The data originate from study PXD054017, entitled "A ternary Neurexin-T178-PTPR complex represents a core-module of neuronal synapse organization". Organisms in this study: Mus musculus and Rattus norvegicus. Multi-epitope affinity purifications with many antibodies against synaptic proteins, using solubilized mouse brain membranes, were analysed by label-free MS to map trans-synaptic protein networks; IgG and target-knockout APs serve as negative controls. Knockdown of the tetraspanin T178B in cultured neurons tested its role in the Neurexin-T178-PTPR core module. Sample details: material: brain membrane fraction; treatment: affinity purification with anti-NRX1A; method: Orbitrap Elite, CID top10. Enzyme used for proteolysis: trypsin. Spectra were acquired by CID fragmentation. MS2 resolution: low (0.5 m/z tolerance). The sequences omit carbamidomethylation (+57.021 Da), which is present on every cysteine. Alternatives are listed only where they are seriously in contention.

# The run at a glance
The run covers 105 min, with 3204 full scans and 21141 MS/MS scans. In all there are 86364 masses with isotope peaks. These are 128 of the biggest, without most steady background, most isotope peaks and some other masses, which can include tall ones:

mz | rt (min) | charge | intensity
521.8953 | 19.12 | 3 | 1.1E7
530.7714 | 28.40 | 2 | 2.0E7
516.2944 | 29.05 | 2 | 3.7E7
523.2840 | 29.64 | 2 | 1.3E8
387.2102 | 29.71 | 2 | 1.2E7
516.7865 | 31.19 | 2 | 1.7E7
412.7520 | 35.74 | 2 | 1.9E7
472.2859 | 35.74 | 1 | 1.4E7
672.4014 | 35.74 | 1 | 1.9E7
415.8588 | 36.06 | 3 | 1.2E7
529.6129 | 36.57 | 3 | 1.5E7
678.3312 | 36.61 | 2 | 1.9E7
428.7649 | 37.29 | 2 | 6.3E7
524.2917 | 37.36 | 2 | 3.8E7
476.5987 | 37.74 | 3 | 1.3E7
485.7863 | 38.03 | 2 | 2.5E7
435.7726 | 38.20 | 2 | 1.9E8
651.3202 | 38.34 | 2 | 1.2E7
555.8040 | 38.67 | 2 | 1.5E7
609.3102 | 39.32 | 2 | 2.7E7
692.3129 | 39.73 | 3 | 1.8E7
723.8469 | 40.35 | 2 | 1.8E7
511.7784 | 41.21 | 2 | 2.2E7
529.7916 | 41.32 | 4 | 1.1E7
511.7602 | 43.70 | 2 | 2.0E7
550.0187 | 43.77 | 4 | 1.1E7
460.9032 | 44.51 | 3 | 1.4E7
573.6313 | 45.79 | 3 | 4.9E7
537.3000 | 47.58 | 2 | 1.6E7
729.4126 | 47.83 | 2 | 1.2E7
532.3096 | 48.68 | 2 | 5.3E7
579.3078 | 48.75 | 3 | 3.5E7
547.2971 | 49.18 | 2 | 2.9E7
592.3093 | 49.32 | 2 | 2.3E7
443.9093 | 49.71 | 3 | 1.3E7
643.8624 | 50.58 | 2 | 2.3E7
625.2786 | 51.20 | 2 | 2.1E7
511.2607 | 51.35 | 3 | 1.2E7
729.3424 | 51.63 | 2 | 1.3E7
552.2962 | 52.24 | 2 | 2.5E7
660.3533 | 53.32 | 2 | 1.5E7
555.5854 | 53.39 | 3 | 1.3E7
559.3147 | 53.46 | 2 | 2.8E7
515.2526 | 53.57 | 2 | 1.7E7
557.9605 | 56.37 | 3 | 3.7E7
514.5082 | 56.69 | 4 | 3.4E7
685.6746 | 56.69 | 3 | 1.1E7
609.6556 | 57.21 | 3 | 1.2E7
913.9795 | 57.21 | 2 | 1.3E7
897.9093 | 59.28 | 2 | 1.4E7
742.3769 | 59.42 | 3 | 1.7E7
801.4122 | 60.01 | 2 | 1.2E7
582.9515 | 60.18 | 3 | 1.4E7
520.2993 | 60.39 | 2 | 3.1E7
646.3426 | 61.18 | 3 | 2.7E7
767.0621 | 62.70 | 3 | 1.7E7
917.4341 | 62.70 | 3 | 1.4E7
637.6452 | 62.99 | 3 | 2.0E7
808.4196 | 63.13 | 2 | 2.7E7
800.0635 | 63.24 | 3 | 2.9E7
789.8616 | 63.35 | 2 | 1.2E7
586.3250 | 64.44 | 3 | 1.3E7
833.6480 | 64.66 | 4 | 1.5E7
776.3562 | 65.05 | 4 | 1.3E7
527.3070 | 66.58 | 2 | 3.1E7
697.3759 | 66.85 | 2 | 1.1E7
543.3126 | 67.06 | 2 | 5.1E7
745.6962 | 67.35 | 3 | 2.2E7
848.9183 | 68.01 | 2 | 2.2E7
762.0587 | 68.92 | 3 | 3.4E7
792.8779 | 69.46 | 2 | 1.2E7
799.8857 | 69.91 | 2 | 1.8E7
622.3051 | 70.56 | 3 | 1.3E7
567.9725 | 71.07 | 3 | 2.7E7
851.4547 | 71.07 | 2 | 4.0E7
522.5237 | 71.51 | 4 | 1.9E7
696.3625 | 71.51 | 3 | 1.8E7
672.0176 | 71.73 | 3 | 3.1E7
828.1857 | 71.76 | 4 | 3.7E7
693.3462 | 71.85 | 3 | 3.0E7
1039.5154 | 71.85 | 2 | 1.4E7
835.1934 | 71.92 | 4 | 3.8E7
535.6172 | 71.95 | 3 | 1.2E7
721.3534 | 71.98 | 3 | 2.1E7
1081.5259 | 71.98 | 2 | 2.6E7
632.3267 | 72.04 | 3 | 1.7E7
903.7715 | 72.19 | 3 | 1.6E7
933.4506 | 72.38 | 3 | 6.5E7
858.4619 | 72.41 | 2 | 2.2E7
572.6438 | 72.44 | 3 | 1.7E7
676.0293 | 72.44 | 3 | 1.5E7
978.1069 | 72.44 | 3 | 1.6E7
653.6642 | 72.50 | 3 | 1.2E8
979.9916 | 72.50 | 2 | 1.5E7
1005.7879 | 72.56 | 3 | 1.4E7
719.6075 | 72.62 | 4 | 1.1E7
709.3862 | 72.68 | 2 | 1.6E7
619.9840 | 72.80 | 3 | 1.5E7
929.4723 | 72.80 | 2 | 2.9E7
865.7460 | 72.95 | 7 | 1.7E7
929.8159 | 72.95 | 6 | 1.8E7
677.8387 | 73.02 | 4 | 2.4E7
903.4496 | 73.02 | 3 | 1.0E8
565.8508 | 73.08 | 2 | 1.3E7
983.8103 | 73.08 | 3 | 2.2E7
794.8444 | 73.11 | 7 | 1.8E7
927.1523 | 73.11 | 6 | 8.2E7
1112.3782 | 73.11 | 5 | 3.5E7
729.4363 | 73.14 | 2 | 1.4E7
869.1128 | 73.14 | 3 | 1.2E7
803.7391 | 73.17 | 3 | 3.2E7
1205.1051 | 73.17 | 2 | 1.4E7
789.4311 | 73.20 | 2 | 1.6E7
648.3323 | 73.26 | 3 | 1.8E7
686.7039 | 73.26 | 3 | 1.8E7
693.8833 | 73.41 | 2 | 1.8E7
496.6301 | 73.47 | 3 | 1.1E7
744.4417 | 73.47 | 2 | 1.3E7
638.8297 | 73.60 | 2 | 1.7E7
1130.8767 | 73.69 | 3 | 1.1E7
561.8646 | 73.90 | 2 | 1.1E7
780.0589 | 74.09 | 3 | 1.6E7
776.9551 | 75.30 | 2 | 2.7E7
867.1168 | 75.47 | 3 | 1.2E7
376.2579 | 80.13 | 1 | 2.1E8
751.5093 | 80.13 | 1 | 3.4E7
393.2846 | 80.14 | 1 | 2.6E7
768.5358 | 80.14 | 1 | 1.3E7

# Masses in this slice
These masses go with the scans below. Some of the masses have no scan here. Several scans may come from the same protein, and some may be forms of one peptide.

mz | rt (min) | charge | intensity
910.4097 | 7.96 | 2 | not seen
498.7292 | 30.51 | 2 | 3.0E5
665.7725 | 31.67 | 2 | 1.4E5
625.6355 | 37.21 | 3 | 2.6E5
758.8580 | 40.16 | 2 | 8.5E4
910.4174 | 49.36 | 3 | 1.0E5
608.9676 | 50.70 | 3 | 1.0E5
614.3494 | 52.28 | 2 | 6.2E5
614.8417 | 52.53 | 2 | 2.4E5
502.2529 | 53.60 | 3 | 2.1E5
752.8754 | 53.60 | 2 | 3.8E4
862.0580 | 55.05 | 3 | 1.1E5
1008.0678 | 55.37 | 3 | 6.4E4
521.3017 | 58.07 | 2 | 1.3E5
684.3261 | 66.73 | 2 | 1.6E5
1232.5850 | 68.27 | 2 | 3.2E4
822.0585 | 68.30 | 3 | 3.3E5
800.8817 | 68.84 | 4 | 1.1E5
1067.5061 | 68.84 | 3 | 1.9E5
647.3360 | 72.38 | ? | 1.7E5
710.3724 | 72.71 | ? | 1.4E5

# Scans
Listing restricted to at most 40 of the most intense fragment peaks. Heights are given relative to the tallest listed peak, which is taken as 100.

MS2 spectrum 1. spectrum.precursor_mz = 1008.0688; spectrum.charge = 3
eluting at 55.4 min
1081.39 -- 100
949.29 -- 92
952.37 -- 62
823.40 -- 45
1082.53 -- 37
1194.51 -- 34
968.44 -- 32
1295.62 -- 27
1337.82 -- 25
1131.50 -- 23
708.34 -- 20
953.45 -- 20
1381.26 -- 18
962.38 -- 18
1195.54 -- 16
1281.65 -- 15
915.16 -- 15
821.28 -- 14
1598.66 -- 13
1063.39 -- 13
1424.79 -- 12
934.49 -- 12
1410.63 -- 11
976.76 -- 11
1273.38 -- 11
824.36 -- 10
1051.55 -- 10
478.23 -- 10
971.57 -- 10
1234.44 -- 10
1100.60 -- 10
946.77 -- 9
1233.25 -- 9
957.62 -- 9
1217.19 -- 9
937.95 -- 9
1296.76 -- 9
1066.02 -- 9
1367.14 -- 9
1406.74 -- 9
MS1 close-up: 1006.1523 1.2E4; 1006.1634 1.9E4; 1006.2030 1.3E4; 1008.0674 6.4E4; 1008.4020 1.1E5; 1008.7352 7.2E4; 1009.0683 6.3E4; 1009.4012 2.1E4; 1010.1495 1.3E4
Putative IDs:
- SYDKPMVDDDDEGMETLEEDTEESSR: 99%
Protein: Partitioning defective 3 homolog (Pard3, Q99NH2)
Assignments: 478.23 = y4, 708.34 = y6, 823.40 = y7, 952.37 = y8, 1081.39 = y9, 1194.51 = y10, 1295.62 = y11, 821.28 = b7, 1051.55 = b9, 1281.65 = b11, 1410.63 = b12, 1598.66 = b14, 915.16 = b16^2, 971.57 = b17^2, 1100.60 = b19^2, 1273.38 = b22^2, 1337.82 = b23^2, 1381.26 = b24^2, 934.49 = y8-18, 1063.39 = y9-18, 1406.74 = y12-18, 962.38 = b17-18^2, 1424.79 = y12 or b25^2, 824.36 = y7 isotope, 953.45 = y8 isotope, 1082.53 = y9 isotope, 1195.54 = y10 isotope, 1296.76 = y11 isotope

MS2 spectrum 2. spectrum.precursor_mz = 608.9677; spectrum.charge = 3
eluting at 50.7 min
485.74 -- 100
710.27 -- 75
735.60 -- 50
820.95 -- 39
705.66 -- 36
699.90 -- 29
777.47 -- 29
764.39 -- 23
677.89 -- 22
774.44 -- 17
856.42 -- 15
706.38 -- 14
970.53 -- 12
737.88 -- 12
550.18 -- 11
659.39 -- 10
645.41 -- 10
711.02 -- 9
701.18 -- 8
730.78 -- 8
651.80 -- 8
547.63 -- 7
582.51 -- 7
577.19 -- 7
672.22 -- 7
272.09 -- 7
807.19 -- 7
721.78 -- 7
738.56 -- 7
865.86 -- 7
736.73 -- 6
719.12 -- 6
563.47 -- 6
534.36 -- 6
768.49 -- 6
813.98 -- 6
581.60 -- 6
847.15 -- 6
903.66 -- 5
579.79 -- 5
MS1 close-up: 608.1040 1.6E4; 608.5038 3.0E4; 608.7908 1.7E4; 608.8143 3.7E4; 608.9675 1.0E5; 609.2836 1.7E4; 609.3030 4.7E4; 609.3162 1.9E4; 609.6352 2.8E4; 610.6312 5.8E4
Putative IDs:
- IALEGEIGRDVCSSYR: 90%
Protein: Membrane-associated guanylate kinase, WW and PDZ domain-containing protein 3 (Magi3, Q9EQJ9)
Assignments: 672.22 = y5, 550.18 = y9^2, 699.90 = y12^2, 764.39 = y13^2, 820.95 = y14^2, 856.42 = y15^2, 701.18 = b13^2, 735.60 = b14-18^2

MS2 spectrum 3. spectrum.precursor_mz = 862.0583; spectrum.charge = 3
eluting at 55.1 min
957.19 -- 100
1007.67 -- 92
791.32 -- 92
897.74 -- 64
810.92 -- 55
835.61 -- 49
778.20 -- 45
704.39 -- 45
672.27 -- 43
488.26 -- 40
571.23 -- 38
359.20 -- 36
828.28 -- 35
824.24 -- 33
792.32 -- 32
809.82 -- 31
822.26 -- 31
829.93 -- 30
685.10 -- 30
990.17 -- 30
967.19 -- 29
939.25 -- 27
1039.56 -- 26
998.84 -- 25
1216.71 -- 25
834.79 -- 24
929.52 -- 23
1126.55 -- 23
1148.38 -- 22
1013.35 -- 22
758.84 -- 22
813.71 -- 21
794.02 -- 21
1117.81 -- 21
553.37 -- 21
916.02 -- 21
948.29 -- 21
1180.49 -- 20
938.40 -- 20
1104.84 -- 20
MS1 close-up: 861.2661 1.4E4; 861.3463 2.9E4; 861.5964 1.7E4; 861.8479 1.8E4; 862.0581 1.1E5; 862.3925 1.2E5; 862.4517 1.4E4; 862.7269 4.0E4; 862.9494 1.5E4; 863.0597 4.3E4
Putative IDs:
- SSDPALTGLSTSVSDNNFSSEEPSR: 99%
Protein: Partitioning defective 3 homolog (Pard3, Q99NH2)
Assignments: 359.20 = y3, 488.26 = y4, 704.39 = y6, 791.32 = y7, 938.40 = y8, 685.10 = y12^2, 778.20 = y14^2, 828.28 = y15^2, 957.19 = y18^2, 1007.67 = y19^2, 1148.38 = y22^2, 571.23 = b6, 672.27 = b7, 929.52 = b10, 1216.71 = b13, 824.24 = b17^2, 897.74 = b18^2, 792.32 = y7 isotope

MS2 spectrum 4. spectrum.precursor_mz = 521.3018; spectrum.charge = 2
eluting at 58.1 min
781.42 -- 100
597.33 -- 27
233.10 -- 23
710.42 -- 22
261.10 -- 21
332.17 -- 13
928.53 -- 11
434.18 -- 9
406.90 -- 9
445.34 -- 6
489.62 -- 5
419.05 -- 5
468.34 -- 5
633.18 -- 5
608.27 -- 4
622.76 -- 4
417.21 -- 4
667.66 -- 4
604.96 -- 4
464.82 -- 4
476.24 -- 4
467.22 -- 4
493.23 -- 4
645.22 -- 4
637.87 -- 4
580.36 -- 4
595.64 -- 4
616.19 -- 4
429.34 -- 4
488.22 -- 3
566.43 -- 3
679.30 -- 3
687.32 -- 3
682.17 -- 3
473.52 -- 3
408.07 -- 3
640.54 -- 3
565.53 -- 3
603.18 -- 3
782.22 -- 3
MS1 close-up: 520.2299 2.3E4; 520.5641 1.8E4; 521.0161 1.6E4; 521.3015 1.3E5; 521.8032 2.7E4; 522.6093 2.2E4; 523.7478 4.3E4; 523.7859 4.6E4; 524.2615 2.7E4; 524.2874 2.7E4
Putative IDs:
- IFALYSSLK: 99%
Protein: Inactive phospholipase D5 (Pld5, Q3UNN8)
Assignments: 434.18 = y4, 597.33 = y5, 710.42 = y6, 781.42 = y7, 928.53 = y8, 464.82 = y8^2, 261.10 = b2, 332.17 = b3, 445.34 = b4, 608.27 = b5, 233.10 = a2

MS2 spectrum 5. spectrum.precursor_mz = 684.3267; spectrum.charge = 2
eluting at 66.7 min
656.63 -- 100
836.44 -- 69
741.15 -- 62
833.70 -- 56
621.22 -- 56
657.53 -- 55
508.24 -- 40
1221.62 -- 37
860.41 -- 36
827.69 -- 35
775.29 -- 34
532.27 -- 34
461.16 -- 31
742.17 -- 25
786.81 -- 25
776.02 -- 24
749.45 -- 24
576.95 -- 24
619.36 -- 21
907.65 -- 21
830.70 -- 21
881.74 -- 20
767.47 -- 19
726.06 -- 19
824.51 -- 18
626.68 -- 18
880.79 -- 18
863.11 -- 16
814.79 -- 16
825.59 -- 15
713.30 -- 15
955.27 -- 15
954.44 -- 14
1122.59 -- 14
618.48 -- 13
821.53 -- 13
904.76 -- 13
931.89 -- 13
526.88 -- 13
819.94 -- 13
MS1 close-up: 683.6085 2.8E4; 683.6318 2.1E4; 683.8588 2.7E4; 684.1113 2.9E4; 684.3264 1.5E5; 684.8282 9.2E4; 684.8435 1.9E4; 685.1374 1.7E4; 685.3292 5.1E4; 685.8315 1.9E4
Putative IDs:
- [-17.0265]-QFSDASQLDFVK: 99%
Protein: Partitioning defective 3 homolog (Pard3, Q99NH2)
Assignments: 508.24 = y4, 621.22 = y5, 749.45 = y6, 836.44 = y7, 907.65 = y8, 461.16 = b4, 532.27 = b5, 619.36 = b6, 860.41 = b8, 1122.59 = b10, 1221.62 = b11

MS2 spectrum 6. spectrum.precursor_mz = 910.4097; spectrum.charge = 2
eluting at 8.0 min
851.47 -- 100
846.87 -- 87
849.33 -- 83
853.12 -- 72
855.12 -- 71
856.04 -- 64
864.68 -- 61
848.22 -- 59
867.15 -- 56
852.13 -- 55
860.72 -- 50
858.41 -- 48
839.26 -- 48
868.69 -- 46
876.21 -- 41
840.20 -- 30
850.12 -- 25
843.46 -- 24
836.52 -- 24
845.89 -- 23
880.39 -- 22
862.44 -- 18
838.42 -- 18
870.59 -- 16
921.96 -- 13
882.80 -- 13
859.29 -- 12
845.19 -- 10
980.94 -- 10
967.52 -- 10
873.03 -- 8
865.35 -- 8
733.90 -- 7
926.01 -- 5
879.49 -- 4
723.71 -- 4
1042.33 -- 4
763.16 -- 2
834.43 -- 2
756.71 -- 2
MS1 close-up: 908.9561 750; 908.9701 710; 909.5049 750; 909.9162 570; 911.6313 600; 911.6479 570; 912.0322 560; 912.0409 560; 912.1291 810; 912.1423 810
Putative IDs: unidentified

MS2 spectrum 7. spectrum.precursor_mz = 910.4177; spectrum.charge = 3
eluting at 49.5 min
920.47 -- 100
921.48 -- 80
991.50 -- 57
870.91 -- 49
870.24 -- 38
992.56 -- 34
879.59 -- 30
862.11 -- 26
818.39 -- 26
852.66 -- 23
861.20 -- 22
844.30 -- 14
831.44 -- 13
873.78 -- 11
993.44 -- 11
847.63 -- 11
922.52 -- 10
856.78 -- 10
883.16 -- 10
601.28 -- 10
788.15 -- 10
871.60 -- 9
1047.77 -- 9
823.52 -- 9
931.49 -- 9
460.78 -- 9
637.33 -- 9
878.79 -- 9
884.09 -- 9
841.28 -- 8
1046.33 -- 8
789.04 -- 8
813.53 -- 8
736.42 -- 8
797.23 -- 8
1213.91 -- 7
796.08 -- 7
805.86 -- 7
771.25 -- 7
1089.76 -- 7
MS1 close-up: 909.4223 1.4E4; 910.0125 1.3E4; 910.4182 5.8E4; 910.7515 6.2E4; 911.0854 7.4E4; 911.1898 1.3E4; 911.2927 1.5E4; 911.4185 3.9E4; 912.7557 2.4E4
Putative IDs:
- KNASSISQDSWEQNYAPGEGFQSAK: 90%
Protein: Partitioning defective 3 homolog (Pard3, Q99NH2)
Assignments: 637.33 = y6, 823.52 = y8, 920.47 = y9, 460.78 = y9^2, 991.50 = y10, 856.78 = y15^2, 601.28 = b6, 931.49 = b9, 870.24 = b15^2, 847.63 = y15-18^2, 992.56 = y10 isotope

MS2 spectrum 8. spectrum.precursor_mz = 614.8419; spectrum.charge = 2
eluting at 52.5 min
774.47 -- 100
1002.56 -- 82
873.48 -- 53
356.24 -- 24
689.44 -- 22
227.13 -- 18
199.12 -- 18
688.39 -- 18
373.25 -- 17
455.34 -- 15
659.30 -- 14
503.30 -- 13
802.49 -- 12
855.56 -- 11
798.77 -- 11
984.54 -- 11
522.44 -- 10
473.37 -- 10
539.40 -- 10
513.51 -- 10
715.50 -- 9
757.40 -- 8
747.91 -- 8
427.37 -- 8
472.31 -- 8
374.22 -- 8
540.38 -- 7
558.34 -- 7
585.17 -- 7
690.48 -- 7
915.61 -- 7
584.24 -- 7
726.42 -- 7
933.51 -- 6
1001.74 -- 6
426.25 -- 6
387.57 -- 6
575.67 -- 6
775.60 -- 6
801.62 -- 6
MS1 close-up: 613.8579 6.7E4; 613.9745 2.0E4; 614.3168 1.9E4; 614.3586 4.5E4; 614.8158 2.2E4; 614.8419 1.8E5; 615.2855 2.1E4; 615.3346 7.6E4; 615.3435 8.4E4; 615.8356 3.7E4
Putative IDs:
- LIEVN[+0.9840]GVDLAGK: 99%
Protein: Partitioning defective 3 homolog (Pard3, Q99NH2)
Assignments: 503.30 = y5, 659.30 = y7, 774.47 = y8, 873.48 = y9, 1002.56 = y10, 558.34 = y11^2, 227.13 = b2, 356.24 = b3, 455.34 = b4, 726.42 = b7, 757.40 = y8-17, 855.56 = y9-18, 984.54 = y10-18, 199.12 = a2, 427.37 = a4, 775.60 = y8 isotope

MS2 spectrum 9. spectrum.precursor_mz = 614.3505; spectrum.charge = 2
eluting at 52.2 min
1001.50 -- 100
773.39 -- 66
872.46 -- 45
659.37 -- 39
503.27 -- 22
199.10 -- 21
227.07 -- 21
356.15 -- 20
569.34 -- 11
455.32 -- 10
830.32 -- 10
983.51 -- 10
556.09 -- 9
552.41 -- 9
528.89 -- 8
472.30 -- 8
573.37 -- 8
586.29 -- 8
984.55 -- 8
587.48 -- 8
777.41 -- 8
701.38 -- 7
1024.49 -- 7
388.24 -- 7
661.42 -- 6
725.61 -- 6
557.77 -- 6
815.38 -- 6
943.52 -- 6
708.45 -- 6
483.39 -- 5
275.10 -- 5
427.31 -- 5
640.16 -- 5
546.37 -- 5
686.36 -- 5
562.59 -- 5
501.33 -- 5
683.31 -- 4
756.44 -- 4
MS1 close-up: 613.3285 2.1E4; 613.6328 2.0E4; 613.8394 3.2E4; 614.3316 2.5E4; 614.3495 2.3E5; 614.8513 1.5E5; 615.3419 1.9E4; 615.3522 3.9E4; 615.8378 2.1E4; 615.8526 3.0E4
Compared with scan 8, the neutral mass is about 0.98 Da lighter. Recurring here: that scan's b2, b3, b4, y5 and y7.
Putative IDs:
- LIEVNGVDLAGK: 99%
Protein: Partitioning defective 3 homolog (Pard3, Q99NH2)
Assignments: 275.10 = y3, 388.24 = y4, 503.27 = y5, 659.37 = y7, 773.39 = y8, 872.46 = y9, 1001.50 = y10, 501.33 = y10^2, 557.77 = y11^2, 227.07 = b2, 356.15 = b3, 455.32 = b4, 569.34 = b5, 1024.49 = b10, 756.44 = y8-17, 983.51 = y10-18, 552.41 = b5-17, 708.45 = b7-17, 199.10 = a2, 427.31 = a4

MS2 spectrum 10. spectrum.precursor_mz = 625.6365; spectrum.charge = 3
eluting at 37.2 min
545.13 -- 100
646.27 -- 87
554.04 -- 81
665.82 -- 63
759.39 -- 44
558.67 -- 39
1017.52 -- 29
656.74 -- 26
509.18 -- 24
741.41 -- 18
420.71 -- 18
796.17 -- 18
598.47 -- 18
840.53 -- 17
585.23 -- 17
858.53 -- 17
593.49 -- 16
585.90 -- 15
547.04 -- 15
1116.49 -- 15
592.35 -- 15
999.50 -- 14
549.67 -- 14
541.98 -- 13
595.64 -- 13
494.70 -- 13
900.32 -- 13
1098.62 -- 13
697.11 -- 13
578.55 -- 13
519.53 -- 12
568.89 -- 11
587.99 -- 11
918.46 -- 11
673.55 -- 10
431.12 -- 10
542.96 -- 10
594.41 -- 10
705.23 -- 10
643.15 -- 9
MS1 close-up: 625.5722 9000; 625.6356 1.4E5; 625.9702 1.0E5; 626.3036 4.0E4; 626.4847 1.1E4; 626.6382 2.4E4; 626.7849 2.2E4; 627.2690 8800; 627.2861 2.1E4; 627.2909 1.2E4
Putative IDs:
- ETKAEDEDVVLTPDGTR: 90%
Protein: Partitioning defective 3 homolog (Pard3, Q99NH2)
Assignments: 545.13 = y5, 646.27 = y6, 759.39 = y7, 858.53 = y8, 918.46 = b8, 1017.52 = b9, 509.18 = b9^2, 1116.49 = b10, 558.67 = b10^2, 665.82 = b12^2, 431.12 = y4-17, 741.41 = y7-18, 900.32 = b8-18

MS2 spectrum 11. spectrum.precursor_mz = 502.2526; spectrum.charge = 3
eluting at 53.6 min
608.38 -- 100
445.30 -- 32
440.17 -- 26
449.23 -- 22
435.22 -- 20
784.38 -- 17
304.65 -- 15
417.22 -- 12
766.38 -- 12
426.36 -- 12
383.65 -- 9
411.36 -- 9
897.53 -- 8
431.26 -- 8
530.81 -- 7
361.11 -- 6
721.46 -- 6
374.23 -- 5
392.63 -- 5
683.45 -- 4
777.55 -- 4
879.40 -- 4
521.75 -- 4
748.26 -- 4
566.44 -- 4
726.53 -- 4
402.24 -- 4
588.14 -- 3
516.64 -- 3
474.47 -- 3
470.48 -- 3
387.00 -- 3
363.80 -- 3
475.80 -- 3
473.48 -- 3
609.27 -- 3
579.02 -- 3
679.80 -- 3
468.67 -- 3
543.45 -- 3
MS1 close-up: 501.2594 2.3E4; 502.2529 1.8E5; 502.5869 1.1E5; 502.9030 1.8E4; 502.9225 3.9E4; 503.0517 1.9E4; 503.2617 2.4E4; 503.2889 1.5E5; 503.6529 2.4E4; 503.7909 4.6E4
Putative IDs:
- EGHLMDTLYAQVK: 99%
Protein: Partitioning defective 3 homolog (Pard3, Q99NH2)
Assignments: 374.23 = y3, 445.30 = y4, 608.38 = y5, 304.65 = y5^2, 721.46 = y6, 683.45 = b6, 784.38 = b7, 392.63 = b7^2, 897.53 = b8, 449.23 = b8^2, 530.81 = b9^2, 566.44 = b10^2, 766.38 = b7-18, 383.65 = b7-18^2, 879.40 = b8-18, 440.17 = b8-18^2 or y11^3, 609.27 = y5 isotope

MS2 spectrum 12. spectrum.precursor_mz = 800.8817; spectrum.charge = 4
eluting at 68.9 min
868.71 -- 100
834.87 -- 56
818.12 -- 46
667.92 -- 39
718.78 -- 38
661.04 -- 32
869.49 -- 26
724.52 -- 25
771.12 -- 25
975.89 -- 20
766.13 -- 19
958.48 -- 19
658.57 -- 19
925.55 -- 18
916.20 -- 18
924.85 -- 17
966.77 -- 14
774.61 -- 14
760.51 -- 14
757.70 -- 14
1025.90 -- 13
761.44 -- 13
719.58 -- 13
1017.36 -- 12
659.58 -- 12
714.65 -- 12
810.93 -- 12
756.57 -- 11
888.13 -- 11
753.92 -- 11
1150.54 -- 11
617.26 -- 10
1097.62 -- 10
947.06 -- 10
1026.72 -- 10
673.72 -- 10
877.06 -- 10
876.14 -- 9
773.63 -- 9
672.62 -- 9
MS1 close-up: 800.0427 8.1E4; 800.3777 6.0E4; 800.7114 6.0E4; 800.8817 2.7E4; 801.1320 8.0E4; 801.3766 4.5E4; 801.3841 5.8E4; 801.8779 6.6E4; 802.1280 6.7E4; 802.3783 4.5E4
Putative IDs:
- [-17.0265]-QEEGLHAGTMLTTLTAQDPDRYMQQNIR: 90%
Protein: Cadherin-2 (Cdh2, P15116)
Assignments: 661.04 = y10^2, 718.78 = y11^2, 818.12 = y13^2, 868.71 = y14^2, 1025.90 = y17^2, 1150.54 = b11, 724.52 = b14-18^2

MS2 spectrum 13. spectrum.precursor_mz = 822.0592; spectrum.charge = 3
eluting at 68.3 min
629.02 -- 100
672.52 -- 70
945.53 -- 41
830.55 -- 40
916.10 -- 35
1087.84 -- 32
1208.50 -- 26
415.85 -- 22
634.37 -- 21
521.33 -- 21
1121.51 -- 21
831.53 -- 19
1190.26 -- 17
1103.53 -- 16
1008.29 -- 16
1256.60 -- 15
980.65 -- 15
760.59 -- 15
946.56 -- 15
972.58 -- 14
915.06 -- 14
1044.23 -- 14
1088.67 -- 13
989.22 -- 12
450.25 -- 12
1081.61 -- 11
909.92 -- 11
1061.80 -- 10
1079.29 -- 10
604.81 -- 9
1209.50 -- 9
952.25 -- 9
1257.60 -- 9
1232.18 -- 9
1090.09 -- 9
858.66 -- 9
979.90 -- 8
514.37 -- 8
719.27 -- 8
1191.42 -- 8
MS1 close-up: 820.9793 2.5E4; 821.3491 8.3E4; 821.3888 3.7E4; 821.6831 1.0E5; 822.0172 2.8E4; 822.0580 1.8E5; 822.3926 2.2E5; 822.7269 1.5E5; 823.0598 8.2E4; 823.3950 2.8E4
Putative IDs:
- ATISDSADCSLSPDVDPVLAFQR: 99%
Protein: Partitioning defective 3 homolog (Pard3, Q99NH2)
Assignments: 450.25 = y3, 521.33 = y4, 634.37 = y5, 830.55 = y7, 415.85 = y7^2, 945.53 = y8, 1256.60 = y11, 629.02 = y11^2, 672.52 = y12^2, 909.92 = y16^2, 989.22 = y18^2, 1090.09 = y20^2, 1121.51 = b11, 1208.50 = b12, 604.81 = b12^2, 760.59 = b15^2, 916.10 = b18^2, 972.58 = b19^2, 1008.29 = b20^2 or b10, 831.53 = y7 isotope, 946.56 = y8 isotope, 1209.50 = b12 isotope, 1257.60 = y11 isotope

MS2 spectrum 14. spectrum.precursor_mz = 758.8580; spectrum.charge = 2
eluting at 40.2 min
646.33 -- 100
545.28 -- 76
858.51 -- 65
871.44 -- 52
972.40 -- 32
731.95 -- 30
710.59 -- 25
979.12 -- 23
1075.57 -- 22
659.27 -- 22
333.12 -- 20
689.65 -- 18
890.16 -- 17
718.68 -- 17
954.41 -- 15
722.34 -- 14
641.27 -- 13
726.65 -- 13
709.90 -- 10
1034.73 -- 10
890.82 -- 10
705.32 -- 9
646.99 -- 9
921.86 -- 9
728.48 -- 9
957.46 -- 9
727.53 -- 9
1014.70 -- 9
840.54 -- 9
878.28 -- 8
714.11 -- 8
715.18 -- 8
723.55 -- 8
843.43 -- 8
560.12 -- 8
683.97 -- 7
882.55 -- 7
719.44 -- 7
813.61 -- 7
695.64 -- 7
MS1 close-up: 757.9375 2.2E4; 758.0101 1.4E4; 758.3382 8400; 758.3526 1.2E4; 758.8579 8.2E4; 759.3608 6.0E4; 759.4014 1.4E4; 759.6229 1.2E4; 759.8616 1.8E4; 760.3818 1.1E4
Relative to scan 10, this peptide measures about 358.19 Da lighter. Recurring here: that scan's y5, y6 and y8. Moved by the same mass: that scan's b8 to 560.12 (b5 here), b9 to 659.27 (b6 here).
Putative IDs:
- AEDEDVVLTPDGTR: 90%
Protein: Partitioning defective 3 homolog (Pard3, Q99NH2)
Assignments: 333.12 = y3, 545.28 = y5, 646.33 = y6, 858.51 = y8, 957.46 = y9, 560.12 = b5, 659.27 = b6, 871.44 = b8, 972.40 = b9, 641.27 = b6-18, 954.41 = b9-18, 843.43 = a8

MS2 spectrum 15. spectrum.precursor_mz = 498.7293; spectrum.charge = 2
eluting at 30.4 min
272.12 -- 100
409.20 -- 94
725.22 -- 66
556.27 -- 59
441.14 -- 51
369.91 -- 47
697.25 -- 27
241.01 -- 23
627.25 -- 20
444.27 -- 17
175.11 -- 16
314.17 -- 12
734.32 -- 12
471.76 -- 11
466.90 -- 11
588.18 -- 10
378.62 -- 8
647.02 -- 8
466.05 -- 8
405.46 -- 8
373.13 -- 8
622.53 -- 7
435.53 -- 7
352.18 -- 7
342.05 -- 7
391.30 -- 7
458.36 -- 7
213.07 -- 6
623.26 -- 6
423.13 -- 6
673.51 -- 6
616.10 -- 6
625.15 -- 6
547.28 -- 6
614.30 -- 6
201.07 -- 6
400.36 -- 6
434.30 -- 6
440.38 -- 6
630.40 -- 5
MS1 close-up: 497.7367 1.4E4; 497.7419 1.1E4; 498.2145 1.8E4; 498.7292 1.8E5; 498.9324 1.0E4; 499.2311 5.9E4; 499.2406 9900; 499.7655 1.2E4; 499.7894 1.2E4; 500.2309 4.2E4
Putative IDs:
- [-17.0265]-QEEAFHPR: 99%
Protein: Partitioning defective 3 homolog (Pard3, Q99NH2)
Assignments: 175.11 = y1, 272.12 = y2, 409.20 = y3, 556.27 = y4, 627.25 = y5, 314.17 = y5^2, 378.62 = y6^2, 241.01 = b2, 441.14 = b4, 588.18 = b5, 725.22 = b6, 352.18 = b3-18, 423.13 = b4-18, 213.07 = a2, 342.05 = a3, 697.25 = a6, 369.91 = b3 or y6-18^2

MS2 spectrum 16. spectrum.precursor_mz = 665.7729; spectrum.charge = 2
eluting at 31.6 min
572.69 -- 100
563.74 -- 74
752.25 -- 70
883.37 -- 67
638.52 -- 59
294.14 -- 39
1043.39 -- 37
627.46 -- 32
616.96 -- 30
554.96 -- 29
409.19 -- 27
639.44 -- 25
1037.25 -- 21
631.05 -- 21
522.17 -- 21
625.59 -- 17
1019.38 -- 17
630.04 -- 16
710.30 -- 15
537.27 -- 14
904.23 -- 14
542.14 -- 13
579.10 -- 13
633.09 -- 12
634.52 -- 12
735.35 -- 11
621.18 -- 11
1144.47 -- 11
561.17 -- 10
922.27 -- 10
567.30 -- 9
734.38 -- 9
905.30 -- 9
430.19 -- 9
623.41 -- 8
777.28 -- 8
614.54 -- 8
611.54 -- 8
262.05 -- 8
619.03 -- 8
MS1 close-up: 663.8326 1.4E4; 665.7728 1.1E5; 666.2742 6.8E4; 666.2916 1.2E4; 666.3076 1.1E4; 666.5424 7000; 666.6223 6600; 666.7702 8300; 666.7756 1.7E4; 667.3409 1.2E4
Putative IDs:
- GETCMNTQDFK: 99%
Protein: Membrane-associated guanylate kinase, WW and PDZ domain-containing protein 3 (Magi3, Q9EQJ9)
Assignments: 294.14 = y2, 409.19 = y3, 537.27 = y4, 638.52 = y5, 752.25 = y6, 883.37 = y7, 1043.39 = y8, 522.17 = y8^2, 1144.47 = y9, 572.69 = y9^2, 579.10 = b5, 922.27 = b8, 1037.25 = b9, 621.18 = y5-17, 734.38 = y6-18, 735.35 = y6-17, 563.74 = y9-18^2, 430.19 = b4-18, 561.17 = b5-18, 777.28 = b7-17, 904.23 = b8-18, 1019.38 = b9-18, 639.44 = y5 isotope

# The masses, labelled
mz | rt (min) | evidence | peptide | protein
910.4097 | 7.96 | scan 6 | not assigned | -
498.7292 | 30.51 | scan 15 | [-17.0265]-QEEAFHPR | Pard3
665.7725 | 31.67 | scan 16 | GETCMNTQDFK | Magi3
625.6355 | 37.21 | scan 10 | ETKAEDEDVVLTPDGTR | Pard3
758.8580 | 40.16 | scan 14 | AEDEDVVLTPDGTR | Pard3
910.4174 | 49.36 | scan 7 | KNASSISQDSWEQNYAPGEGFQSAK | Pard3
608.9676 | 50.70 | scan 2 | IALEGEIGRDVCSSYR | Magi3
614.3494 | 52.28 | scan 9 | LIEVNGVDLAGK | Pard3
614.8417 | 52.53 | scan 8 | LIEVN[+0.9840]GVDLAGK | Pard3
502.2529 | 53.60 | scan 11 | EGHLMDTLYAQVK | Pard3
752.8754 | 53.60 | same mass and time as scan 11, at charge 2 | EGHLMDTLYAQVK | Pard3
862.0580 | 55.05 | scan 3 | SSDPALTGLSTSVSDNNFSSEEPSR | Pard3
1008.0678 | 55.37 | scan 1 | SYDKPMVDDDDEGMETLEEDTEESSR | Pard3
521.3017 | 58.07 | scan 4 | IFALYSSLK | Pld5
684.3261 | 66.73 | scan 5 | [-17.0265]-QFSDASQLDFVK | Pard3
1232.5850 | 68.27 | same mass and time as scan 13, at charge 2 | ATISDSADCSLSPDVDPVLAFQR | Pard3
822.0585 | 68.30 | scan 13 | ATISDSADCSLSPDVDPVLAFQR | Pard3
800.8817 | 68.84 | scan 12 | [-17.0265]-QEEGLHAGTMLTTLTAQDPDRYMQQNIR | Cdh2
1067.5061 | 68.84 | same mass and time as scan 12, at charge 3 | [-17.0265]-QEEGLHAGTMLTTLTAQDPDRYMQQNIR | Cdh2
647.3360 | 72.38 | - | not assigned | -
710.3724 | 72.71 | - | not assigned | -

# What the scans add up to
- Scans 1, 3, 5, 7, 8, 9, 10, 11, 13, 14 and 15: 10 peptides of Partitioning defective 3 homolog (Pard3, Q99NH2). These scans cover residues 143-167, 511-522, 547-554, 568-584, 795-817, 832-843, 928-953, 1115-1127 and 1224-1248 of its 1333 residues.
- Scans 2 and 16: 2 peptides of Membrane-associated guanylate kinase, WW and PDZ domain-containing protein 3 (Magi3, Q9EQJ9). These scans cover residues 525-535 and 975-990 of its 1476 residues.